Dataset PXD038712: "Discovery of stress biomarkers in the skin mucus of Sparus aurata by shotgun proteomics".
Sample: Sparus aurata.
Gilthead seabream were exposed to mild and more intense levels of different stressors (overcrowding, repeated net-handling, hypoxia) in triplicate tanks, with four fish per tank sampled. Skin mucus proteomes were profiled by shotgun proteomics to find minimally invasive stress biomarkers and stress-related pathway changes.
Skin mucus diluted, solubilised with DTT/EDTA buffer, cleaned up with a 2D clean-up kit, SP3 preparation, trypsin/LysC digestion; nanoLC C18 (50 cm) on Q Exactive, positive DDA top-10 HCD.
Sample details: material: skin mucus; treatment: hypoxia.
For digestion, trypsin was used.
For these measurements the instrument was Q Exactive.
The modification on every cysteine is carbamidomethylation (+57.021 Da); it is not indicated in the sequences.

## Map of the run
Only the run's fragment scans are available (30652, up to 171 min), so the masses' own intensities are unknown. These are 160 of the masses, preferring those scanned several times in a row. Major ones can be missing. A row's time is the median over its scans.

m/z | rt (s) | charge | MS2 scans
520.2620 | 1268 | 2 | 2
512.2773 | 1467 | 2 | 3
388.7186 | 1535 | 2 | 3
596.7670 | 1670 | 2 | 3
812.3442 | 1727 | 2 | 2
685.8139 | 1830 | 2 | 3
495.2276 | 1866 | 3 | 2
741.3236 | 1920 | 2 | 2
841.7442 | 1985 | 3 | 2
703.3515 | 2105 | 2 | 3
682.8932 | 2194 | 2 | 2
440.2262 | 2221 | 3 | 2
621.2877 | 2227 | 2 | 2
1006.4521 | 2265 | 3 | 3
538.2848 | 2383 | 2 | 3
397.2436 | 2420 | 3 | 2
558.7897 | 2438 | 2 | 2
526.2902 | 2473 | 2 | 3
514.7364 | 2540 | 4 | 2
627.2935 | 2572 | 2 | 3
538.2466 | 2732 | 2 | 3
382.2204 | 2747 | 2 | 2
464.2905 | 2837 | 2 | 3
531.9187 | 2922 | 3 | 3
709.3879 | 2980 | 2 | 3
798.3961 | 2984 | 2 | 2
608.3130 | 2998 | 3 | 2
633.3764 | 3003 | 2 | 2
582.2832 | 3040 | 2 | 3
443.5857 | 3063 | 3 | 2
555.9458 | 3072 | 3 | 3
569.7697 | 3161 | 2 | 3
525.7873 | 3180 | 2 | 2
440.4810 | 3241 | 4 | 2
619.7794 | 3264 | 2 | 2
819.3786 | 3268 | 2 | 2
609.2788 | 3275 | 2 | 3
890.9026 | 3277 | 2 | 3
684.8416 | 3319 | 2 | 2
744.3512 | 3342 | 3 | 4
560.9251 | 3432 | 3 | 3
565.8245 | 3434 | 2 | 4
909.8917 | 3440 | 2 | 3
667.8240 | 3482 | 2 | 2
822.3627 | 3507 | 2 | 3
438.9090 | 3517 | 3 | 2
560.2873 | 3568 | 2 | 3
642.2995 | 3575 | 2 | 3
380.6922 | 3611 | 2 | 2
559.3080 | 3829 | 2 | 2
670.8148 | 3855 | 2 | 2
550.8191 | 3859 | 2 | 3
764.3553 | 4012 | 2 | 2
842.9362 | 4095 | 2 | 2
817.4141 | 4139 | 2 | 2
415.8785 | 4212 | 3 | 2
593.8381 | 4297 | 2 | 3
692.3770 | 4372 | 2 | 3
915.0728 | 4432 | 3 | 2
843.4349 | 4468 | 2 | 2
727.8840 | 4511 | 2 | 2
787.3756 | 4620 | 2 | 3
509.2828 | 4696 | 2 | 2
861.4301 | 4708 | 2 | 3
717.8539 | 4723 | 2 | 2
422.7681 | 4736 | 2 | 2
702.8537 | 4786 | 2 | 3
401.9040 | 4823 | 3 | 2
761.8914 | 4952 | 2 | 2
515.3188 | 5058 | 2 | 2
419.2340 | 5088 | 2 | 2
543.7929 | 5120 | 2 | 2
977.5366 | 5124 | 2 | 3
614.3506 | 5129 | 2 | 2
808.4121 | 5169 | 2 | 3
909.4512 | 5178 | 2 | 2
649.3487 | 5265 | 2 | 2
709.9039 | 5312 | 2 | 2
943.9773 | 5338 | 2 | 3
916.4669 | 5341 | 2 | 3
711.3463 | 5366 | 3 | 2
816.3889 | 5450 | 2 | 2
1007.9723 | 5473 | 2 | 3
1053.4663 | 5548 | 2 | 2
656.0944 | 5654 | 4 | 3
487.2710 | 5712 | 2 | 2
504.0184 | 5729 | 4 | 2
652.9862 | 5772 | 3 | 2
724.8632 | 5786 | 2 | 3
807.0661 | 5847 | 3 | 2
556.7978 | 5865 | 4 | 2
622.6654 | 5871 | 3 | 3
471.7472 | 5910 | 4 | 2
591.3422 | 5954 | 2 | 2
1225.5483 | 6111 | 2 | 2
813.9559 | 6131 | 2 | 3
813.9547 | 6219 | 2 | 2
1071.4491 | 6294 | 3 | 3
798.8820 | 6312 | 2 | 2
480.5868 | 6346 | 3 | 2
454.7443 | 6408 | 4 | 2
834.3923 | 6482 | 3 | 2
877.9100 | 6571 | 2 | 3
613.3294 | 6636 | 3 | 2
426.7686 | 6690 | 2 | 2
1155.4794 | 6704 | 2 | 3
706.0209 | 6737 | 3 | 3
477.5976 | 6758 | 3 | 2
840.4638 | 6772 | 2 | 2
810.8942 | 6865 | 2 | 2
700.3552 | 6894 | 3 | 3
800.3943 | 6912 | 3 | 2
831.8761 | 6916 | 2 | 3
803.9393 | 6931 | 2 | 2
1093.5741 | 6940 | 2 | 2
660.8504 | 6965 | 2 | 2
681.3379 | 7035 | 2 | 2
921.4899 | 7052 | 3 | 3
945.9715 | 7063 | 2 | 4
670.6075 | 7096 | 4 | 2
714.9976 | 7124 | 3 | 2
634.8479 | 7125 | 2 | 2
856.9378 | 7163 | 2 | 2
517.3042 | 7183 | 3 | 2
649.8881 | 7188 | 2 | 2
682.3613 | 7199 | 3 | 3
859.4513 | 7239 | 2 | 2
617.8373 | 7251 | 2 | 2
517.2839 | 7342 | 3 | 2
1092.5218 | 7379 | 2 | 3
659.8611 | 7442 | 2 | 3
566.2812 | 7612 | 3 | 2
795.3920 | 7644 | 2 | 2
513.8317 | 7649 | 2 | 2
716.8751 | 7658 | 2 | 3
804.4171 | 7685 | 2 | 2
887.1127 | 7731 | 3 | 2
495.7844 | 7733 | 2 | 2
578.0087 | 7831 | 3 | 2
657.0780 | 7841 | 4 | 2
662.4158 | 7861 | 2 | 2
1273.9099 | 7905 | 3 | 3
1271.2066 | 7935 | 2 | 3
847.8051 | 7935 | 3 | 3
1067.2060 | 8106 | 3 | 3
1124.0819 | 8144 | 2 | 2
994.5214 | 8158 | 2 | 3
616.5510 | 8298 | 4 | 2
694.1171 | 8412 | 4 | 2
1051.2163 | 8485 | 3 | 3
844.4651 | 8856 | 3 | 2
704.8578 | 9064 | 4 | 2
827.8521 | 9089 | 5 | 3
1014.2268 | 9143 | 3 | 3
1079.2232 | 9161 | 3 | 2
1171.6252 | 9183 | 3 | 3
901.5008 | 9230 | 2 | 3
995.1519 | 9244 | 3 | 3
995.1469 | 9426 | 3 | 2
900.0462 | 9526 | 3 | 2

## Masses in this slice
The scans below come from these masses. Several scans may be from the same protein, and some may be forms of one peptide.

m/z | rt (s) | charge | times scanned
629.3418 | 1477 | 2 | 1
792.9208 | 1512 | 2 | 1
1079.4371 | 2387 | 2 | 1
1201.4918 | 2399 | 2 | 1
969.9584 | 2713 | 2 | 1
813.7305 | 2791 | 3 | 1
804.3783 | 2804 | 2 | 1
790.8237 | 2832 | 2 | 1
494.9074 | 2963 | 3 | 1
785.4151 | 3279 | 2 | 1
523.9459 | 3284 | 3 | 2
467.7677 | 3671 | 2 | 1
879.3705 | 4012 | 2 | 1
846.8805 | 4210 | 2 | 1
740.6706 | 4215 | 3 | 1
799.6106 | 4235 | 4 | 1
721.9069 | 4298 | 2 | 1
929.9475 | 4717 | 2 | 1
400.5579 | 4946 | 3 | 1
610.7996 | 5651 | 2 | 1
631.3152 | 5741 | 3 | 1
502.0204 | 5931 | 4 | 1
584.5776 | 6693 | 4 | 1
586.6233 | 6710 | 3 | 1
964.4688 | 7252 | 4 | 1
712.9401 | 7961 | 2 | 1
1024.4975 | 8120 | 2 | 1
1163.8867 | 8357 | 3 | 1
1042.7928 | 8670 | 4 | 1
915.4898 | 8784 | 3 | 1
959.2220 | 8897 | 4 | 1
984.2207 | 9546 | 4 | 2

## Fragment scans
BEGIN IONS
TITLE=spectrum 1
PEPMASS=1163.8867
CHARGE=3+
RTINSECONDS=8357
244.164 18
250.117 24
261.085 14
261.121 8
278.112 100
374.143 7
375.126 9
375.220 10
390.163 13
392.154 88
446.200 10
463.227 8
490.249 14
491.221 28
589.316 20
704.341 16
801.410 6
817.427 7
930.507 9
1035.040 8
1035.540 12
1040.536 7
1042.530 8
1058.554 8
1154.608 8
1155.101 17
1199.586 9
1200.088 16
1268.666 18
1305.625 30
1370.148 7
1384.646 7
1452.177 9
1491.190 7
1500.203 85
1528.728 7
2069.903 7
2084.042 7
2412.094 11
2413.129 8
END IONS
Putative peptide: NYNVPYEPDAMVRPEVSPGEEADLIDVDLDK
Reliability: 90%
Competing matches: -
Identified fragments: 278.112 -> b2; 392.154 -> b3; 1500.203 -> y27^2; 1305.625 -> y24^2; 491.221 -> b4; 250.117 -> a2; 589.316 -> y5; 1200.088 -> y22^2 13C; 704.341 -> y6; 490.249 -> y4; 261.085 -> b2-NH3; 390.163 -> PYE internal; 375.220 -> y3; 1199.586 -> y22^2; 930.507 -> y8; 375.126 -> b3-NH3; 463.227 -> a4; 261.121 -> PY internal; 1370.148 -> y25^2; 817.427 -> y7; 1491.190 -> y27-H2O^2; 374.143 -> b3-H2O; 1384.646 -> b25-H2O^2; 1528.728 -> y14

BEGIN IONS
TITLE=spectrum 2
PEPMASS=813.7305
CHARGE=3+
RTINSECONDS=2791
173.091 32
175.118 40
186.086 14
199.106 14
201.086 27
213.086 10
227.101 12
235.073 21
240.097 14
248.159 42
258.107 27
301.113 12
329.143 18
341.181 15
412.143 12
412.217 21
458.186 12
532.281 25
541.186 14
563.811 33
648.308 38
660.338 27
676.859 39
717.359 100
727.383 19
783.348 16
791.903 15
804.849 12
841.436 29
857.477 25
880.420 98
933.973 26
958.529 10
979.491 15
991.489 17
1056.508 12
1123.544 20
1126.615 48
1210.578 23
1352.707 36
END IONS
Putative peptide: AEQEDGQVETPEPATPLRQDTK
Reliability: 90%
Competing matches: -
Identified fragments: 1126.615 -> y10; 248.159 -> y2; 676.859 -> y12^2; 1352.707 -> y12; 563.811 -> y10^2; 173.091 -> a2; 841.436 -> y15^2; 258.107 -> EQ internal; 201.086 -> b2; 933.973 -> y17^2; 857.477 -> y7; 727.383 -> y13^2; 329.143 -> b3; 991.489 -> y18^2; 791.903 -> y14^2; 199.106 -> TP internal; 240.097 -> EQ-H2O internal; 186.086 -> GQ internal; 301.113 -> DGQ internal; 458.186 -> b4; 227.101 -> PE internal; 958.529 -> y8

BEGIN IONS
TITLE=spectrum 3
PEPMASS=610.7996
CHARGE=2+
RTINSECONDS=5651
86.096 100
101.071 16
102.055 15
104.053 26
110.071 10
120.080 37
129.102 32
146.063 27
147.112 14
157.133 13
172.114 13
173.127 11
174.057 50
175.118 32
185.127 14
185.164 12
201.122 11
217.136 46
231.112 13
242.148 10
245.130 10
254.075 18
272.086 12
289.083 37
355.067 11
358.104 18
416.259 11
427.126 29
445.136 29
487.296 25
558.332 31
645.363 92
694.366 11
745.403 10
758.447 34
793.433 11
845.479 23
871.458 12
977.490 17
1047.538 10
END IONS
Putative peptide: [Acetyl]-MDSSLSAAQIR
Reliability: 99%
Competing matches: -
Identified fragments: 86.096 -> Imm-L/I; 645.363 -> y6; 174.057 -> b1; 289.083 -> b2; 758.447 -> y7; 175.118 -> y1; 558.332 -> y5; 445.136 -> b4-H2O; 146.063 -> a1; 104.053 -> Imm-M; 487.296 -> y4; 845.479 -> y8; 358.104 -> b3-H2O; 101.071 -> Imm-Q; 173.127 -> SL-CO internal; 416.259 -> y3; 201.122 -> SL internal; 242.148 -> QI internal; 1047.538 -> y10

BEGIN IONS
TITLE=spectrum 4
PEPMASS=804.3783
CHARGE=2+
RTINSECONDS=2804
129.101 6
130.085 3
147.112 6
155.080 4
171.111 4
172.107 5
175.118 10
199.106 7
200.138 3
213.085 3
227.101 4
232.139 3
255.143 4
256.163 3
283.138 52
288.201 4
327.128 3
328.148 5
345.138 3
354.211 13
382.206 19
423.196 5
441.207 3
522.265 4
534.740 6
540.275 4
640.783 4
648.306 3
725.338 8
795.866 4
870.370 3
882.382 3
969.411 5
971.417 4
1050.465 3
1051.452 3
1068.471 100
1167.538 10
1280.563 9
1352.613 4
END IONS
Putative peptide: SAPGQVPTGSVCYER
Reliability: 99%
Competing matches: -
Identified fragments: 1068.471 -> y9; 283.138 -> PGQ internal; 382.206 -> PGQV internal; 1167.538 -> y10; 175.118 -> y1; 725.338 -> y13^2; 199.106 -> PT internal; 534.740 -> y9^2; 423.196 -> b5-H2O; 540.275 -> b6; 522.265 -> b6-H2O; 795.866 -> p-NH3^2; 171.111 -> PT-CO internal; 155.080 -> PG internal; 971.417 -> y8; 1352.613 -> y12; 1051.452 -> y9-NH3; 441.207 -> b5; 648.306 -> y11^2; 1050.465 -> y9-H2O; 870.370 -> y7

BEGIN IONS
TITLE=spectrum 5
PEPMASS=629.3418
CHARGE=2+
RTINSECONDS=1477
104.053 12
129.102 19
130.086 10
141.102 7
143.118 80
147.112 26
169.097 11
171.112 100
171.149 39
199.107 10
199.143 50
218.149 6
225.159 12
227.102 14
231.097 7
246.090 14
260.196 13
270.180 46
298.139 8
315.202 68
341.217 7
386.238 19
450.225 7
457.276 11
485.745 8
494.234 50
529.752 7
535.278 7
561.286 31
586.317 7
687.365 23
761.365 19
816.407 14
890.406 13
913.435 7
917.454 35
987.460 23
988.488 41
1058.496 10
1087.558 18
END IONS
Putative peptide: AVVATETEAAPAK
Reliability: 90%
Competing matches: -
Identified fragments: 171.112 -> b2; 143.118 -> a2; 315.202 -> y3; 270.180 -> b3; 988.488 -> y10; 917.454 -> y9; 147.112 -> y1; 687.365 -> y7; 386.238 -> y4; 129.102 -> y1-H2O; 1087.558 -> y11; 816.407 -> y8; 457.276 -> y5; 169.097 -> AP internal; 130.086 -> y1-NH3; 485.745 -> y10-H2O^2; 141.102 -> AP-CO internal; 535.278 -> y11-H2O^2; 586.317 -> y6; 231.097 -> TE internal; 450.225 -> y9-H2O^2; 341.217 -> b4; 218.149 -> y2
Probably mixed in: VVAPEAEPESTK, charge 2, m/z 628.82; its peaks: 199.143 -> b2; 561.286 -> y5; 761.365 -> y7; 890.406 -> y8; 987.460 -> y9; 1058.496 -> y10

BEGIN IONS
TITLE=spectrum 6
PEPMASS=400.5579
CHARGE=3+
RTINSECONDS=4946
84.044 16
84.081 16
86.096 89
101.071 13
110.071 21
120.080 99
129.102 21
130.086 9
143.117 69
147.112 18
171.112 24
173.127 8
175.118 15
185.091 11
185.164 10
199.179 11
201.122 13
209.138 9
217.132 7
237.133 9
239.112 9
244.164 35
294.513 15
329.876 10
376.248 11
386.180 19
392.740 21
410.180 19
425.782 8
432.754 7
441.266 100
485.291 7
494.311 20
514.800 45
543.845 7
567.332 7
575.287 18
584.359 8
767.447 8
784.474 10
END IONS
Putative peptide: THFPVQFVPK
Reliability: 90%
Competing matches: -
Identified fragments: 120.080 -> Imm-F; 244.164 -> y2; 129.102 -> y1-H2O; 110.071 -> Imm-H; 386.180 -> b3; 147.112 -> y1; 84.081 -> Imm-K-NH3; 84.044 -> Imm-Q-NH3; 101.071 -> Imm-Q; 130.086 -> y1-NH3; 239.112 -> b2

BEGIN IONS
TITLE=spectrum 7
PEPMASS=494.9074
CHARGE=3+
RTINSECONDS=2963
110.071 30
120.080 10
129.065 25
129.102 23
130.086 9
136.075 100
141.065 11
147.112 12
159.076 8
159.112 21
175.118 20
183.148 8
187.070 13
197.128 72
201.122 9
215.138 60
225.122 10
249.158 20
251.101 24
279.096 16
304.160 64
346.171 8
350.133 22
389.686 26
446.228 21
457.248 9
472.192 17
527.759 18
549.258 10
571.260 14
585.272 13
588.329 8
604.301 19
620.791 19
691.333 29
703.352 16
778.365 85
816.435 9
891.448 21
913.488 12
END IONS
Putative peptide: EIADYLSSGKDER
Reliability: 99%
Competing matches: -
Identified fragments: 136.075 -> Imm-Y; 778.365 -> y7; 304.160 -> y2; 215.138 -> a2; 691.333 -> y6; 389.686 -> y7^2; 251.101 -> DY-CO internal; 350.133 -> ADY internal; 891.448 -> y8; 446.228 -> y8^2; 175.118 -> y1; 604.301 -> y5; 620.791 -> y11^2; 527.759 -> y9^2; 279.096 -> DY internal; 187.070 -> AD internal; 585.272 -> y10^2; 225.122 -> b2-H2O; 201.122 -> LS internal; 346.171 -> y6^2; 159.076 -> AD-CO internal

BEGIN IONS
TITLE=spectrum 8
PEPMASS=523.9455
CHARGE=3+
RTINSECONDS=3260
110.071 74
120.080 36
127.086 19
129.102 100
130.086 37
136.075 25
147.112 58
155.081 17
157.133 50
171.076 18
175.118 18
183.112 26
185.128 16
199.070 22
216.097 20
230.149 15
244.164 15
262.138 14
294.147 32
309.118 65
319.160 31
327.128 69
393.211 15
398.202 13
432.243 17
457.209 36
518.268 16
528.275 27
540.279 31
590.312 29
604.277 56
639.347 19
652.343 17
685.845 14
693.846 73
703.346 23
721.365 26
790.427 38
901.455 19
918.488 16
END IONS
Putative peptide: KADSLHQSLSALGDK
Reliability: 99%
Competing matches: -
Identified fragments: 129.102 -> y1-H2O; 110.071 -> Imm-H; 147.112 -> y1; 790.427 -> y8; 130.086 -> y1-NH3; 319.160 -> y3; 590.312 -> y6; 528.275 -> y10^2; 183.112 -> b2-NH3; 721.365 -> y14^2; 901.455 -> y9-NH3; 652.343 -> b6; 432.243 -> y4; 918.488 -> y9; 518.268 -> p-NH3^3; 262.138 -> y2; 685.845 -> y13^2

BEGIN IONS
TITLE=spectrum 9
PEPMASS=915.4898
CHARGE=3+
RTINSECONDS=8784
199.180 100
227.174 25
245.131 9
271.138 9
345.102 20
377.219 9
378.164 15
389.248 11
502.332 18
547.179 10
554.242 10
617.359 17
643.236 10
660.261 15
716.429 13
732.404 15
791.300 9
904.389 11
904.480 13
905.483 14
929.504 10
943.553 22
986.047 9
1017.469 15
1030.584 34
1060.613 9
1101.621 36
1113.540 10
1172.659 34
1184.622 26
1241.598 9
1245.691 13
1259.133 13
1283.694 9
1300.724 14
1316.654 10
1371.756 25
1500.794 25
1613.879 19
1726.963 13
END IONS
Putative peptide: LIDNDMALMLLEAQAASGGIVDLNKK as its M+1 isotope
Reliability: 90%
Competing matches: -
Identified fragments: 199.180 -> a2; 1101.621 -> y11; 1030.584 -> y10; 1172.659 -> y12; 1371.756 -> y14; 1500.794 -> y15; 227.174 -> b2; 943.553 -> y9; 345.102 -> DND internal; 1613.879 -> y16; 502.332 -> y4; 617.359 -> y5; 1017.469 -> b9; 1300.724 -> y13; 1259.133 -> y24^2; 716.429 -> y6; 1726.963 -> y17; 389.248 -> y3; 554.242 -> b5-NH3; 929.504 -> y18^2; 271.138 -> AQA internal; 245.131 -> LM internal; 1283.694 -> y13-NH3; 986.047 -> y19^2

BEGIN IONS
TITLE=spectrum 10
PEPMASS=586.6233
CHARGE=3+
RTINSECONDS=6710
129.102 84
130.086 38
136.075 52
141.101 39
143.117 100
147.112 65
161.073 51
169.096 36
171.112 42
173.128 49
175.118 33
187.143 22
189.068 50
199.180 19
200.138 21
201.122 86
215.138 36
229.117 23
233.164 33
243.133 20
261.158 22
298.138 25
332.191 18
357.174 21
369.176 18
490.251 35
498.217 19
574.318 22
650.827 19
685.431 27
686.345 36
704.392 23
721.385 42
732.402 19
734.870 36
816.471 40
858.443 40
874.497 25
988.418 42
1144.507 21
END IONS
Putative peptide: GMTPAEAEIHFLENAK
Reliability: 99%
Competing matches: -
Identified fragments: 201.122 -> y2-NH3; 129.102 -> y1-H2O; 147.112 -> y1; 161.073 -> a2; 189.068 -> b2; 721.385 -> y6; 858.443 -> y7; 130.086 -> y1-NH3; 686.345 -> y12^2; 734.870 -> y13^2; 490.251 -> y13^3; 298.138 -> PAE internal; 574.318 -> y5; 357.174 -> LEN internal; 200.138 -> y2-H2O; 498.217 -> PAEAE internal; 650.827 -> y11^2; 369.176 -> PAEA internal; 332.191 -> y3

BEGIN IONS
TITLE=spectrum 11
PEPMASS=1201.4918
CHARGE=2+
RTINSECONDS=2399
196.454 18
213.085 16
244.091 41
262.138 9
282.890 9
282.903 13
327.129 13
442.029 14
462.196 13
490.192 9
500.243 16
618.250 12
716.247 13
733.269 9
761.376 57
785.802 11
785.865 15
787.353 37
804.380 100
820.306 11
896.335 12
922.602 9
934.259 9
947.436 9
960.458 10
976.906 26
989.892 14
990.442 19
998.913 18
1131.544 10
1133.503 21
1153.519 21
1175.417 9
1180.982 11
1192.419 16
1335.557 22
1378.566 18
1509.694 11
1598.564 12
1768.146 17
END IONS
Putative peptide: GGEYPDNYQSDGEGEPGSGSR[Deamidated]DK
Reliability: 40%
Competing matches: another sequence or form (60%)
Identified fragments: 804.380 -> y8; 244.091 -> b3; 787.353 -> y8-NH3; 990.442 -> y10; 1378.566 -> y14; 989.892 -> y19-NH3^2; 327.129 -> PDN internal; 716.247 -> b7-NH3; 896.335 -> b8; 1598.564 -> b15; 618.250 -> PDNYQ internal; 262.138 -> y2; 490.192 -> YPDN internal; 733.269 -> b7

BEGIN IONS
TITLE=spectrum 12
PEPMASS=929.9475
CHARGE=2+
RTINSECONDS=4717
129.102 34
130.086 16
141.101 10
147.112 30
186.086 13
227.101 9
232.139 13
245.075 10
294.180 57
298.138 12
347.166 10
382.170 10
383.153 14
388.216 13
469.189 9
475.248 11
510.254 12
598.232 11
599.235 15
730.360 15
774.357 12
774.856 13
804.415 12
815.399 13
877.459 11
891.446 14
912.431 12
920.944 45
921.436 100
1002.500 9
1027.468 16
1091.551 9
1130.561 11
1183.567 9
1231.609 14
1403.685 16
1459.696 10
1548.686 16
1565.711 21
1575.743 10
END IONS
Putative peptide: QGVDYIRPYQESEFK
Reliability: 90%
Competing matches: -
Identified fragments: 921.436 -> p-NH3^2; 294.180 -> y2; 920.944 -> p-H2O^2; 129.102 -> y1-H2O; 147.112 -> y1; 1565.711 -> b13; 130.086 -> y1-NH3; 1548.686 -> b13-NH3; 1027.468 -> y8; 730.360 -> y11^2; 383.153 -> b4-NH3; 774.856 -> b13-H2O^2 13C; 186.086 -> b2; 815.399 -> b7-NH3; 510.254 -> y4; 774.357 -> b13-H2O^2; 382.170 -> b4-H2O; 1183.567 -> y9

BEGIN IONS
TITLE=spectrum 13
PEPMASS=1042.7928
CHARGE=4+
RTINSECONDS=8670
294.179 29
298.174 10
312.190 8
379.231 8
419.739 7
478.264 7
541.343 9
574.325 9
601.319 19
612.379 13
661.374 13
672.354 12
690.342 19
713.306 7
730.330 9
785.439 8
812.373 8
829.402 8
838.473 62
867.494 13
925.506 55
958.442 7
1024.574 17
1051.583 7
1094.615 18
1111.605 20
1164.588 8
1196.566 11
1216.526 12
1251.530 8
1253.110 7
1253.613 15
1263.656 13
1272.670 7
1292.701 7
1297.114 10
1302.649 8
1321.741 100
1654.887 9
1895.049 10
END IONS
Putative peptide: no peptide assigned

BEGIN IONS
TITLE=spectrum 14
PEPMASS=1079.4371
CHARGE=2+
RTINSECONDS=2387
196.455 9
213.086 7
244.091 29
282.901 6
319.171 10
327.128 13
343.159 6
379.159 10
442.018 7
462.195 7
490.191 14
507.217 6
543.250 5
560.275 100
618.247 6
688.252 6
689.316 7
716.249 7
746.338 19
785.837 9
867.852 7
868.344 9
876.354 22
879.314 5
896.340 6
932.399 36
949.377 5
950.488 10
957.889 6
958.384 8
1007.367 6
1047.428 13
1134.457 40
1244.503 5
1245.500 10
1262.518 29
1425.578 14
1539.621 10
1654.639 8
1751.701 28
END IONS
Putative peptide: GGEYPDNYQSDGEGEPGSGSR
Reliability: 99%
Competing matches: -
Identified fragments: 560.275 -> y6; 1134.457 -> y12; 932.399 -> y10; 244.091 -> b3; 1262.518 -> y13; 1751.701 -> y17; 876.354 -> y17^2; 746.338 -> y8; 490.191 -> YPDN internal; 1425.578 -> y14; 327.128 -> PDN internal; 1047.428 -> y11; 1539.621 -> y15; 319.171 -> y3; 1245.500 -> y13-NH3; 379.159 -> YQS internal; 868.344 -> a8; 958.384 -> y18^2 13C; 1654.639 -> y16; 716.249 -> b7-NH3; 213.086 -> PD internal; 689.316 -> y7; 618.247 -> PDNYQ internal; 957.889 -> y18^2; 1007.367 -> b9-NH3; 896.340 -> b8; 543.250 -> y6-NH3; 879.314 -> b8-NH3; 949.377 -> y18-NH3^2; 1244.503 -> y13-H2O

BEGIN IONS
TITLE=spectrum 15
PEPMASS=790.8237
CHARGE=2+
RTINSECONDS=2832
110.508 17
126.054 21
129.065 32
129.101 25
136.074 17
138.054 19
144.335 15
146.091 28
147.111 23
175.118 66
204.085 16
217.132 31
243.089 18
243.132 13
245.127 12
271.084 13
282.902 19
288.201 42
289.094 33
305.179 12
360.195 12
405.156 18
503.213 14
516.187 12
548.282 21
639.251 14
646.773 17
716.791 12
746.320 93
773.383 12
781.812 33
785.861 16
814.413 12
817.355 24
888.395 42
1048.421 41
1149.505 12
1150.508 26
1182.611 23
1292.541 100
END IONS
Putative peptide: QCPFCAAPCEAGGR
Reliability: 99%
Competing matches: -
Identified fragments: 1292.541 -> y12; 746.320 -> y7; 175.118 -> y1; 888.395 -> y9; 1048.421 -> y10; 289.094 -> b2; 781.812 -> p-H2O^2; 129.065 -> AG internal; 217.132 -> PF-CO internal; 817.355 -> y8; 405.156 -> CPF internal; 646.773 -> y12^2; 271.084 -> b2-H2O; 516.187 -> b4-NH3; 360.195 -> y4; 245.127 -> PF internal

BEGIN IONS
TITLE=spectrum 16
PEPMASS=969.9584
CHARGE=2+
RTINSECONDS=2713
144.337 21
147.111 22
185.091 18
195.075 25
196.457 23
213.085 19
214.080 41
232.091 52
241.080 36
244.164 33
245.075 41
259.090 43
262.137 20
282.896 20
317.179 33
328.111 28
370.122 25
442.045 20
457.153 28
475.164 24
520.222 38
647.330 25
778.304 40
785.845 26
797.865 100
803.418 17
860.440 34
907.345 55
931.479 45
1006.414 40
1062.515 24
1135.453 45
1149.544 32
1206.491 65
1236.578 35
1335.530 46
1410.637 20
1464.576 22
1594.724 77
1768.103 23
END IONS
Putative peptide: SSGLPSSSSSMAGGVSQTSPK
Reliability: 99%
Competing matches: -
Identified fragments: 797.865 -> y17^2; 1594.724 -> y17; 232.091 -> b3; 931.479 -> y10; 214.080 -> b3-H2O; 1236.578 -> y13; 860.440 -> y9; 244.164 -> y2; 1149.544 -> y12; 647.330 -> y6; 1062.515 -> y11; 147.111 -> y1; 1410.637 -> y15; 185.091 -> PS internal; 803.418 -> y8

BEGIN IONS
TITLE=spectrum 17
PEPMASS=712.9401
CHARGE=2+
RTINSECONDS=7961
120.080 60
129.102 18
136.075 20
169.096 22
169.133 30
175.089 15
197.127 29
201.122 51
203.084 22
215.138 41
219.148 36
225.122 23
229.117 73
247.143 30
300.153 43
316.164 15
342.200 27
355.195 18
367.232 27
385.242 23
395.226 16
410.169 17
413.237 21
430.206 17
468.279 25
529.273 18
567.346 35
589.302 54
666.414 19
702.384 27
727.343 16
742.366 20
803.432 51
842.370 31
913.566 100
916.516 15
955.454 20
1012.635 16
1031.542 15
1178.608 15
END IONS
Putative peptide: ELGLVPSAVLVVTK
Reliability: 60%
Competing matches: another sequence or form (40%)
Identified fragments: 913.566 -> y9; 300.153 -> b3; 215.138 -> a2; 567.346 -> PSAVLV internal; 367.232 -> GLVP internal; 468.279 -> PSAVL internal; 385.242 -> a4; 225.122 -> b2-H2O; 413.237 -> b4; 355.195 -> VPSA internal; 129.102 -> y1-H2O; 395.226 -> b4-H2O; 1012.635 -> y10

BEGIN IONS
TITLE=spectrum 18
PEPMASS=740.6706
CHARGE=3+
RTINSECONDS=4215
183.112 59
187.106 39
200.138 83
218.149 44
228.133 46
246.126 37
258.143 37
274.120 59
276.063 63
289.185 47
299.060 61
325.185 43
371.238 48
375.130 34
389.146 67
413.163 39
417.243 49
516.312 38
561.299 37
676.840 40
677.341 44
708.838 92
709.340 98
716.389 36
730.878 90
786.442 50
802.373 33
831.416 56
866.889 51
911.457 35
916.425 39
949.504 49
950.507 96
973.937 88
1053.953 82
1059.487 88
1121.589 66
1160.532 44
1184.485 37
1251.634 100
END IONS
Putative peptide: ICDVEEADKDDVDEAVQAAK
Reliability: 99%
Competing matches: -
Identified fragments: 973.937 -> y18^2; 200.138 -> y2-H2O; 1053.953 -> y19^2; 389.146 -> b3; 274.120 -> b2; 831.416 -> y8; 866.889 -> y16^2; 417.243 -> y4; 289.185 -> y3; 1160.532 -> y11; 218.149 -> y2; 916.425 -> y17^2; 516.312 -> y5; 246.126 -> a2; 716.389 -> y7; 375.130 -> CDV internal; 802.373 -> y15^2

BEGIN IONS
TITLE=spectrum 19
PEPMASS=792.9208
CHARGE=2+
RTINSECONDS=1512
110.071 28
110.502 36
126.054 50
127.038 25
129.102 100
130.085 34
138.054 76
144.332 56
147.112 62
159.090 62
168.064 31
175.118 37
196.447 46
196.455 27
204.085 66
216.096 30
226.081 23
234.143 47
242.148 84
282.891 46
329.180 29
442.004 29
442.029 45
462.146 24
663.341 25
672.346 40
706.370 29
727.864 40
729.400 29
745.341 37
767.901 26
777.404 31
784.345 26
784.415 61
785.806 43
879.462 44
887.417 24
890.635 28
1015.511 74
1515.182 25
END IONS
Putative peptide: IQSQIHTAVAGSSASK
Reliability: 90%
Competing matches: -
Identified fragments: 129.102 -> y1-H2O; 242.148 -> b2; 1015.511 -> y11; 147.112 -> y1; 234.143 -> y2; 879.462 -> b8; 672.346 -> y14^2; 727.864 -> y15-NH3^2; 130.085 -> y1-NH3; 777.404 -> y9; 216.096 -> AGS internal; 329.180 -> b3; 706.370 -> y8; 110.071 -> Imm-H; 663.341 -> y14-H2O^2

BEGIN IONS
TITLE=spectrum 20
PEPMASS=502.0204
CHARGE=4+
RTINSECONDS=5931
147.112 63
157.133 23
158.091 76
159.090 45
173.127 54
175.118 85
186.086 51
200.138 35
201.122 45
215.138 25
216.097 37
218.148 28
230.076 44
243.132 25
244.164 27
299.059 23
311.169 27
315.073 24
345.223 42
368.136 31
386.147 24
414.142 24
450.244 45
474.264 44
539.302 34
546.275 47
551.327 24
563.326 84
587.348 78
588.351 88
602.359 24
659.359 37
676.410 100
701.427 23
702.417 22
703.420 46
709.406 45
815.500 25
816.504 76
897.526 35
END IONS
Putative peptide: LSQPDKWEAQLGLHVQR
Reliability: 90%
Competing matches: -
Identified fragments: 175.118 -> y1; 158.091 -> y1-NH3; 173.127 -> a2; 159.090 -> Imm-W; 709.406 -> y6; 201.122 -> b2; 539.302 -> y4; 311.169 -> b3-H2O

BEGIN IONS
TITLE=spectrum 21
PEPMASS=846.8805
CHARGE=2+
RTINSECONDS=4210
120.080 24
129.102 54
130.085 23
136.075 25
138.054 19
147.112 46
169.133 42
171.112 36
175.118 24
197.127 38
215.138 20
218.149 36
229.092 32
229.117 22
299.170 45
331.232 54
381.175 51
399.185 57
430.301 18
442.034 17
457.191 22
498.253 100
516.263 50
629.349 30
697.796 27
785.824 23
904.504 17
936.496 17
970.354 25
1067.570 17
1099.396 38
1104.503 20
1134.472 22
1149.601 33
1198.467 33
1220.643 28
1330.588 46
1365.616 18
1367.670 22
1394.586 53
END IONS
Putative peptide: VAQPVVEM[Oxidation]DGDEMTR
Reliability: 60%
Competing matches: VAQPVVEMDGDEM[Oxidation]TR (30%)
Identified fragments for the leading candidate: 1394.586 -> y12; 1330.588 -> y12-CH4SO; 299.170 -> b3; 1099.396 -> y9; 171.112 -> b2; 1198.467 -> y10; 697.796 -> y12^2; 970.354 -> y8; 175.118 -> y1; 1134.472 -> y10-CH4SO

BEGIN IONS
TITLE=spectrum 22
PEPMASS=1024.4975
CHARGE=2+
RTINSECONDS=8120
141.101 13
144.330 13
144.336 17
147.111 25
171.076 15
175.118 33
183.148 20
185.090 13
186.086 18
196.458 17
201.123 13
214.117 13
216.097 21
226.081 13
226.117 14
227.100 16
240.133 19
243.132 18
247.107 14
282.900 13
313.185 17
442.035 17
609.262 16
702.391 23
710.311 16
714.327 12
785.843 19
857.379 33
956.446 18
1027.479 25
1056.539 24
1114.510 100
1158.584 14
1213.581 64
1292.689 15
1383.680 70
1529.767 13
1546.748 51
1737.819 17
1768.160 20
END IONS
Putative peptide: ANTSQYGLVSAVFTTSMDR
Reliability: 90%
Competing matches: -
Identified fragments: 1114.510 -> y10; 1383.680 -> y13; 1213.581 -> y11; 1546.748 -> y14; 175.118 -> y1; 857.379 -> y7; 1027.479 -> y9; 216.097 -> NT internal; 186.086 -> b2; 956.446 -> y8; 609.262 -> y5; 710.311 -> y6

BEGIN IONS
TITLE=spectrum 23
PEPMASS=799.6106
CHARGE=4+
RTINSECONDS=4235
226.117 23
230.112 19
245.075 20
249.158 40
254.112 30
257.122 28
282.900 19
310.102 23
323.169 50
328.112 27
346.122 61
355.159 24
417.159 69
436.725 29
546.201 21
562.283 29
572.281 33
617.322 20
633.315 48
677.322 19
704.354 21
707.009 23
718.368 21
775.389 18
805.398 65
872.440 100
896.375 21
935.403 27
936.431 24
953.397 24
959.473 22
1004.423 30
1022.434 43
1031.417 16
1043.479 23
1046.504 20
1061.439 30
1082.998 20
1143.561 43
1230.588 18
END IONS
Putative peptide: [Acetyl]-SSEAETQQQPPQPAADEESPSSPAAAASAADK
Reliability: 90%
Competing matches: -
Identified fragments: 872.440 -> y10; 417.159 -> b4; 346.122 -> b3; 323.169 -> QPP internal; 633.315 -> y7; 1143.561 -> y13; 572.281 -> y13^2; 436.725 -> y10^2; 562.283 -> y6; 257.122 -> QQ internal; 328.112 -> b3-H2O; 355.159 -> PAAD internal; 226.117 -> QP internal; 959.473 -> y11; 546.201 -> b5; 704.354 -> y8; 245.075 -> DE internal; 1046.504 -> y12; 1082.998 -> y23^2; 230.112 -> TQ internal; 775.389 -> y9; 1230.588 -> y14; 1031.417 -> b9

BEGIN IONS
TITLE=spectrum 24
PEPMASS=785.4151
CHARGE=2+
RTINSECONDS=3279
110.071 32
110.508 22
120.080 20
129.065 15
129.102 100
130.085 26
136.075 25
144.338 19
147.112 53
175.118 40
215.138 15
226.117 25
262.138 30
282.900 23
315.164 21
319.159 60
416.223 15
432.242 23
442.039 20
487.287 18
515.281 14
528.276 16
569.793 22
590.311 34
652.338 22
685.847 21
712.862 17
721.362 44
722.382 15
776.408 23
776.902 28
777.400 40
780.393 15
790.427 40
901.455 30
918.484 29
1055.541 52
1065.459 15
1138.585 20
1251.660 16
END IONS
Same neutral mass as scan 8, in a different charge state and at about the same time. Shared peaks include scan 8's y3, y4, y6, y8, y9, y10^2, y13^2 and y14^2.
Putative peptide: KADSLHQSLSALGDK
Reliability: 99%
Competing matches: -
Identified fragments: 129.102 -> y1-H2O; 319.159 -> y3; 147.112 -> y1; 1055.541 -> y10; 721.362 -> y14^2; 777.400 -> p-NH3^2 13C; 790.427 -> y8; 590.311 -> y6; 110.071 -> Imm-H; 901.455 -> y9-NH3; 262.138 -> y2; 918.484 -> y9; 776.902 -> p-NH3^2; 130.085 -> y1-NH3; 776.408 -> p-H2O^2; 432.242 -> y4; 652.338 -> b6; 569.793 -> b11^2; 315.164 -> b3; 685.847 -> y13^2; 1138.585 -> b11; 487.287 -> a5; 528.276 -> y10^2; 1251.660 -> b12; 780.393 -> b7; 515.281 -> b5

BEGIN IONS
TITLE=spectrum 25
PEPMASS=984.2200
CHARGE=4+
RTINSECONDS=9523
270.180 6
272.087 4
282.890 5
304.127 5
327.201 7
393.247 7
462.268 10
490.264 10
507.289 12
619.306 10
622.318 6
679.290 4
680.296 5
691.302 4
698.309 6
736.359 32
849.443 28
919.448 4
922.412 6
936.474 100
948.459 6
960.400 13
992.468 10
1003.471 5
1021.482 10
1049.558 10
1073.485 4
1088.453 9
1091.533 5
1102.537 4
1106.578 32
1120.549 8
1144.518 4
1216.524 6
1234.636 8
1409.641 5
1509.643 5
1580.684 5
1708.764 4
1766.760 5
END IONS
Putative peptide: GVLGYTEDSVVSSDFIGDTHSSIFDAGAGISLNDNFVK
Reliability: 90%
Competing matches: -
Identified fragments: 936.474 -> y8; 736.359 -> y6; 1106.578 -> y10; 849.443 -> y7; 507.289 -> y4; 1049.558 -> y9; 490.264 -> b5; 1021.482 -> b10; 462.268 -> a5; 1234.636 -> y12; 1120.549 -> b11; 393.247 -> y3; 327.201 -> b4; 270.180 -> b3; 622.318 -> y5; 922.412 -> b9; 1003.471 -> b10-H2O; 1409.641 -> b14; 1102.537 -> b11-H2O; 919.448 -> y8-NH3

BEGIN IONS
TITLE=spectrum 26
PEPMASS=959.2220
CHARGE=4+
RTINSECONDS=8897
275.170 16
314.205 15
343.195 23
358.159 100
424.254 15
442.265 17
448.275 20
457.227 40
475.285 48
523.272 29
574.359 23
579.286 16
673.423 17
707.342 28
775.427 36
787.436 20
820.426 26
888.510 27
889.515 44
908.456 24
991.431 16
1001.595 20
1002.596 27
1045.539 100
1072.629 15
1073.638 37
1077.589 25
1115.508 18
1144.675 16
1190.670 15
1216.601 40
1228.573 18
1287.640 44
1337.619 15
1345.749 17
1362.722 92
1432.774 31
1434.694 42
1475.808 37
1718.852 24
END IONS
Putative peptide: unknown

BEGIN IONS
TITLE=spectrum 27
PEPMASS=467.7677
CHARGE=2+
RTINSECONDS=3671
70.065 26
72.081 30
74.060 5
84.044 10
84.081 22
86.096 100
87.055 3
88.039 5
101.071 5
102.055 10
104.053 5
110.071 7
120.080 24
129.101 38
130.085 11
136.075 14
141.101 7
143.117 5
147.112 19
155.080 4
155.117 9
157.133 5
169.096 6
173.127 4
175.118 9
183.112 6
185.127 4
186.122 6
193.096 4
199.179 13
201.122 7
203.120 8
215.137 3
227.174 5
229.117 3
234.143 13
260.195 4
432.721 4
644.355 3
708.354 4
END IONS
Putative peptide: ILM[Oxidation]VLDSK
Reliability: 90%
Competing matches: -
Identified fragments: 86.096 -> Imm-L/I; 129.101 -> y1-H2O; 72.081 -> Imm-V; 84.081 -> Imm-K-NH3; 147.112 -> y1; 199.179 -> a2; 234.143 -> y2; 130.085 -> y1-NH3; 201.122 -> LD-CO internal; 88.039 -> Imm-D; 104.053 -> Imm-M; 227.174 -> b2; 708.354 -> y6; 229.117 -> LD internal

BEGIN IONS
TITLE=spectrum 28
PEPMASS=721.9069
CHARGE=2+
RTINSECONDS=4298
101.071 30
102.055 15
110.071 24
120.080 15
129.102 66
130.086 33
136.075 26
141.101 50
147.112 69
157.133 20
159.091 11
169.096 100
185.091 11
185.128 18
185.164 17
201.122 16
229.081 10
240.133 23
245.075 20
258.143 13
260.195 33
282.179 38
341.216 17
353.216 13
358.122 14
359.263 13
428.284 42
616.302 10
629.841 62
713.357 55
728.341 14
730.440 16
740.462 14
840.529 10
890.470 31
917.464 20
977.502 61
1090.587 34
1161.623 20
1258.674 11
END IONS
Putative peptide: IAPALSCGNTVVIK
Reliability: 99%
Competing matches: -
Identified fragments: 169.096 -> AP internal; 147.112 -> y1; 129.102 -> y1-H2O; 629.841 -> y12^2; 977.502 -> y9; 713.357 -> b7; 141.101 -> AP-CO internal; 282.179 -> b3; 1090.587 -> y10; 260.195 -> y2; 130.086 -> y1-NH3; 890.470 -> y8; 240.133 -> APA internal; 157.133 -> a2; 1161.623 -> y11; 185.128 -> b2; 201.122 -> LS internal; 730.440 -> y7; 359.263 -> y3; 353.216 -> b4; 1258.674 -> y12

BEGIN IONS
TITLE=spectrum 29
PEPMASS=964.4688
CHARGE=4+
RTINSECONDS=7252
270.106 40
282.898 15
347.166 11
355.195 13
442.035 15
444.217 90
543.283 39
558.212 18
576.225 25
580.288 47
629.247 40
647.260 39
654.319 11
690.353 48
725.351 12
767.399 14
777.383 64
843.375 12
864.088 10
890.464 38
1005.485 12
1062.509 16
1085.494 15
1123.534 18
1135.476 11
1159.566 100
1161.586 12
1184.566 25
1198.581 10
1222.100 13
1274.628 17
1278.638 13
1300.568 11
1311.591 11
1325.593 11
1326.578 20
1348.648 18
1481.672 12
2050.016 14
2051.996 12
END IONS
Putative peptide: SDTSGGAAPVGGASGQLVVTATHPYTGQQPGDLSFVPGDR
Reliability: 90%
Competing matches: -
Identified fragments: 1159.566 -> y11; 444.217 -> y4; 777.383 -> y7; 690.353 -> y6; 580.288 -> y11^2; 270.106 -> PGD internal; 629.247 -> b8-H2O; 543.283 -> y5; 647.260 -> b8; 890.464 -> y8; 576.225 -> b7; 1184.566 -> y37^3; 558.212 -> b7-H2O; 1348.648 -> b29^2; 1062.509 -> y10; 843.375 -> b10; 1005.485 -> y9; 1300.568 -> b16; 347.166 -> y3

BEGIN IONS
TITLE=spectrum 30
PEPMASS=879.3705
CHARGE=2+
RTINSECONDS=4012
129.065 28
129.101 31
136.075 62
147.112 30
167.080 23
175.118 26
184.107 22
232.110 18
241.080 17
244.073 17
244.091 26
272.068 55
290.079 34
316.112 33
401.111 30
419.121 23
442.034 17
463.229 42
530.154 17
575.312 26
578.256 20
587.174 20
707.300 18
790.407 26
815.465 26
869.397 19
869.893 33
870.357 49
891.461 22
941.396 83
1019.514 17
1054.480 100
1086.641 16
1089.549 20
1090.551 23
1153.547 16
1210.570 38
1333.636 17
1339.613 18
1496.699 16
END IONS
Putative peptide: ECEEGVIAYEDCGVK
Reliability: 99%
Competing matches: -
Identified fragments: 1054.480 -> y9; 941.396 -> y8; 136.075 -> Imm-Y; 272.068 -> b2-H2O; 870.357 -> y7; 463.229 -> y4; 1210.570 -> y11; 290.079 -> b2; 316.112 -> EEG internal; 129.101 -> y1-H2O; 401.111 -> b3-H2O; 147.112 -> y1; 419.121 -> b3; 587.174 -> b5-H2O; 578.256 -> y5; 707.300 -> y6; 1339.613 -> y12; 530.154 -> b4-H2O; 1153.547 -> y10

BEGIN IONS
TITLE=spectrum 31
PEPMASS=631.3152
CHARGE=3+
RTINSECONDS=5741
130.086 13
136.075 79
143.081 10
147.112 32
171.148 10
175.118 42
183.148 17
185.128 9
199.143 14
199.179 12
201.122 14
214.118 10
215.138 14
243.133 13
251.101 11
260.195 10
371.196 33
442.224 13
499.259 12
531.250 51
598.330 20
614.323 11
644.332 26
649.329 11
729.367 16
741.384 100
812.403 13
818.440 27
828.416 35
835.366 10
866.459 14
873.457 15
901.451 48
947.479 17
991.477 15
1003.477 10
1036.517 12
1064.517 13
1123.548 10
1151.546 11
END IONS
Putative peptide: DRNLVMTAYSPLGSPDR
Reliability: 99%
Competing matches: -
Identified fragments: 741.384 -> y7; 136.075 -> Imm-Y; 531.250 -> y5; 901.451 -> b8; 175.118 -> y1; 828.416 -> y8; 371.196 -> y7^2; 644.332 -> y6; 598.330 -> b5; 729.367 -> b6; 991.477 -> y9; 873.457 -> a8; 812.403 -> b7-H2O; 442.224 -> b8-H2O^2; 1064.517 -> b9; 1036.517 -> a9; 499.259 -> b4; 1151.546 -> b10; 251.101 -> YS internal; 1123.548 -> a10

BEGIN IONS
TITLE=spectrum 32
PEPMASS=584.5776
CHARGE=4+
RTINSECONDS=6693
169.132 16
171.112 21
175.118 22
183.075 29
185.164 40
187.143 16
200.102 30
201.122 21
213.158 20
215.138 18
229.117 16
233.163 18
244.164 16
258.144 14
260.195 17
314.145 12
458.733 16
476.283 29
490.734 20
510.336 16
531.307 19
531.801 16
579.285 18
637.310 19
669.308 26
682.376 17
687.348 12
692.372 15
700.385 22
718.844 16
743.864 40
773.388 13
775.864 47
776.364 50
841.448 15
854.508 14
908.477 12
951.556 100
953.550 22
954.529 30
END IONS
Putative peptide: LKDELTLDASGIQPGSTVHILK
Reliability: 90%
Competing matches: -
Identified fragments: 951.556 -> y9; 476.283 -> y9^2; 700.385 -> b6; 531.307 -> y10-H2O^2; 579.285 -> PGSTVH internal; 260.195 -> y2; 682.376 -> b6-H2O; 531.801 -> y10-NH3^2; 510.336 -> y4; 187.143 -> y3^2; 258.144 -> SGI internal; 854.508 -> y8

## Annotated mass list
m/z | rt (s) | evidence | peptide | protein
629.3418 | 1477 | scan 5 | AVVATETEAAPAK | EPB41L3
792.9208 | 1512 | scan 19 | IQSQIHTAVAGSSASK | irf2bp1
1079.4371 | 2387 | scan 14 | GGEYPDNYQSDGEGEPGSGSR | YBX1
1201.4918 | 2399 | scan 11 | GGEYPDNYQSDGEGEPGSGSR[Deamidated]DK (only a guess) | YBX1, if the peptide is right
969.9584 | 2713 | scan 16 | SSGLPSSSSSMAGGVSQTSPK | irf2bp1
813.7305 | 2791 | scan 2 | AEQEDGQVETPEPATPLRQDTK | EPB41L3
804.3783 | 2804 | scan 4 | SAPGQVPTGSVCYER | CSDE1
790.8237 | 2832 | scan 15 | QCPFCAAPCEAGGR | Si:dkey-85k7.12 (A0A671UPQ6)
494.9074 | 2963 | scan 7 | EIADYLSSGKDER | IST1
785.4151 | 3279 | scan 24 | KADSLHQSLSALGDK | AARS
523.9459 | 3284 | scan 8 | KADSLHQSLSALGDK | AARS
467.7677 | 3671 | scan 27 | ILM[Oxidation]VLDSK | SH3 domain-binding glutamic acid-rich-like protein 3 (A0A671VR41)
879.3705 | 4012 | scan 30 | ECEEGVIAYEDCGVK | CSDE1
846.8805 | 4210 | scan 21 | VAQPVVEM[Oxidation]DGDEMTR (site uncertain) | IDH2
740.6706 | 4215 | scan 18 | ICDVEEADKDDVDEAVQAAK | ALDH1A3
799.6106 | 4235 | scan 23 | [Acetyl]-SSEAETQQQPPQPAADEESPSSPAAAASAADK | YBX1
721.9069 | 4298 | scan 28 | IAPALSCGNTVVIK | ALDH1A3
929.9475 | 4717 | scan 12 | QGVDYIRPYQESEFK | Proteasome subunit beta (A0A671XE49)
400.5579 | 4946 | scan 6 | THFPVQFVPK | Sulfotransferase (A0A671VM62)
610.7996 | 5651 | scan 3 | [Acetyl]-MDSSLSAAQIR | AARS
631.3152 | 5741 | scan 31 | DRNLVMTAYSPLGSPDR | AKR1A1
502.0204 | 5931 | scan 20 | LSQPDKWEAQLGLHVQR | st14a
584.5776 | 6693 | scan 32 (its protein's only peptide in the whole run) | LKDELTLDASGIQPGSTVHILK | UBL7 (rests on one peptide)
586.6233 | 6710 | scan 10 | GMTPAEAEIHFLENAK | EPB41L3
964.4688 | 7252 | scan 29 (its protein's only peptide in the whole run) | SDTSGGAAPVGGASGQLVVTATHPYTGQQPGDLSFVPGDR | sh3yl1 (rests on one peptide)
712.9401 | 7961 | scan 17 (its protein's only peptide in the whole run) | ELGLVPSAVLVVTK (uncertain) | ubxn1, if the peptide is right (rests on one peptide)
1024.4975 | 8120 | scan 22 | ANTSQYGLVSAVFTTSMDR | ALDH1A3
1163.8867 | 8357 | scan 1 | NYNVPYEPDAMVRPEVSPGEEADLIDVDLDK | IST1
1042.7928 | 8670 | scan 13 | no label | -
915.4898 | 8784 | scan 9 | LIDNDMALMLLEAQAASGGIVDLNKK as its M+1 isotope | Envoplakin-like (A0A671U1Y1)
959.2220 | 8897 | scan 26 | no label | -
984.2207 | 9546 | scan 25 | GVLGYTEDSVVSSDFIGDTHSSIFDAGAGISLNDNFVK | GAPDHS

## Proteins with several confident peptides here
- Scans 1 and 7: 2 peptides of IST1 homolog (IST1, A0A671TQV3). These scans cover residues 39-51 and 172-202 of its 347 residues.
- Scans 2, 5 and 10: 3 peptides of Erythrocyte membrane protein band 4.1 like 3 (EPB41L3, A0A671VS44). These scans cover residues 167-182, 395-416 and 774-786 of its 1243 residues.
- Scans 3, 8 and 24: 2 peptides of Alanine--tRNA ligase (AARS, A0A671VHR4). These scans cover residues 9-19 and 774-788 of its 974 residues.
- Scans 4 and 30: 2 peptides of Cold shock domain-containing protein E1 (CSDE1, A0A671Y4G4). These scans cover residues 188-202 and 534-548 of its 880 residues.
- Scans 14 and 23: 2 peptides of Y box binding protein 1 (YBX1, A0A671TKV3). These scans cover residues 2-33 and 138-158 of its 300 residues. Scan 11 may belong here too.
- Scans 16 and 19: 2 peptides of Interferon regulatory factor 2 binding protein 1 (irf2bp1, A0A671VB15). These scans cover residues 220-256 of its 440 residues.
- Scans 18, 22 and 28: 3 peptides of Aldehyde dehydrogenase 1 family, member A3 (ALDH1A3, A0A671V356). These scans cover residues 72-91, 202-215 and 443-461 of its 522 residues.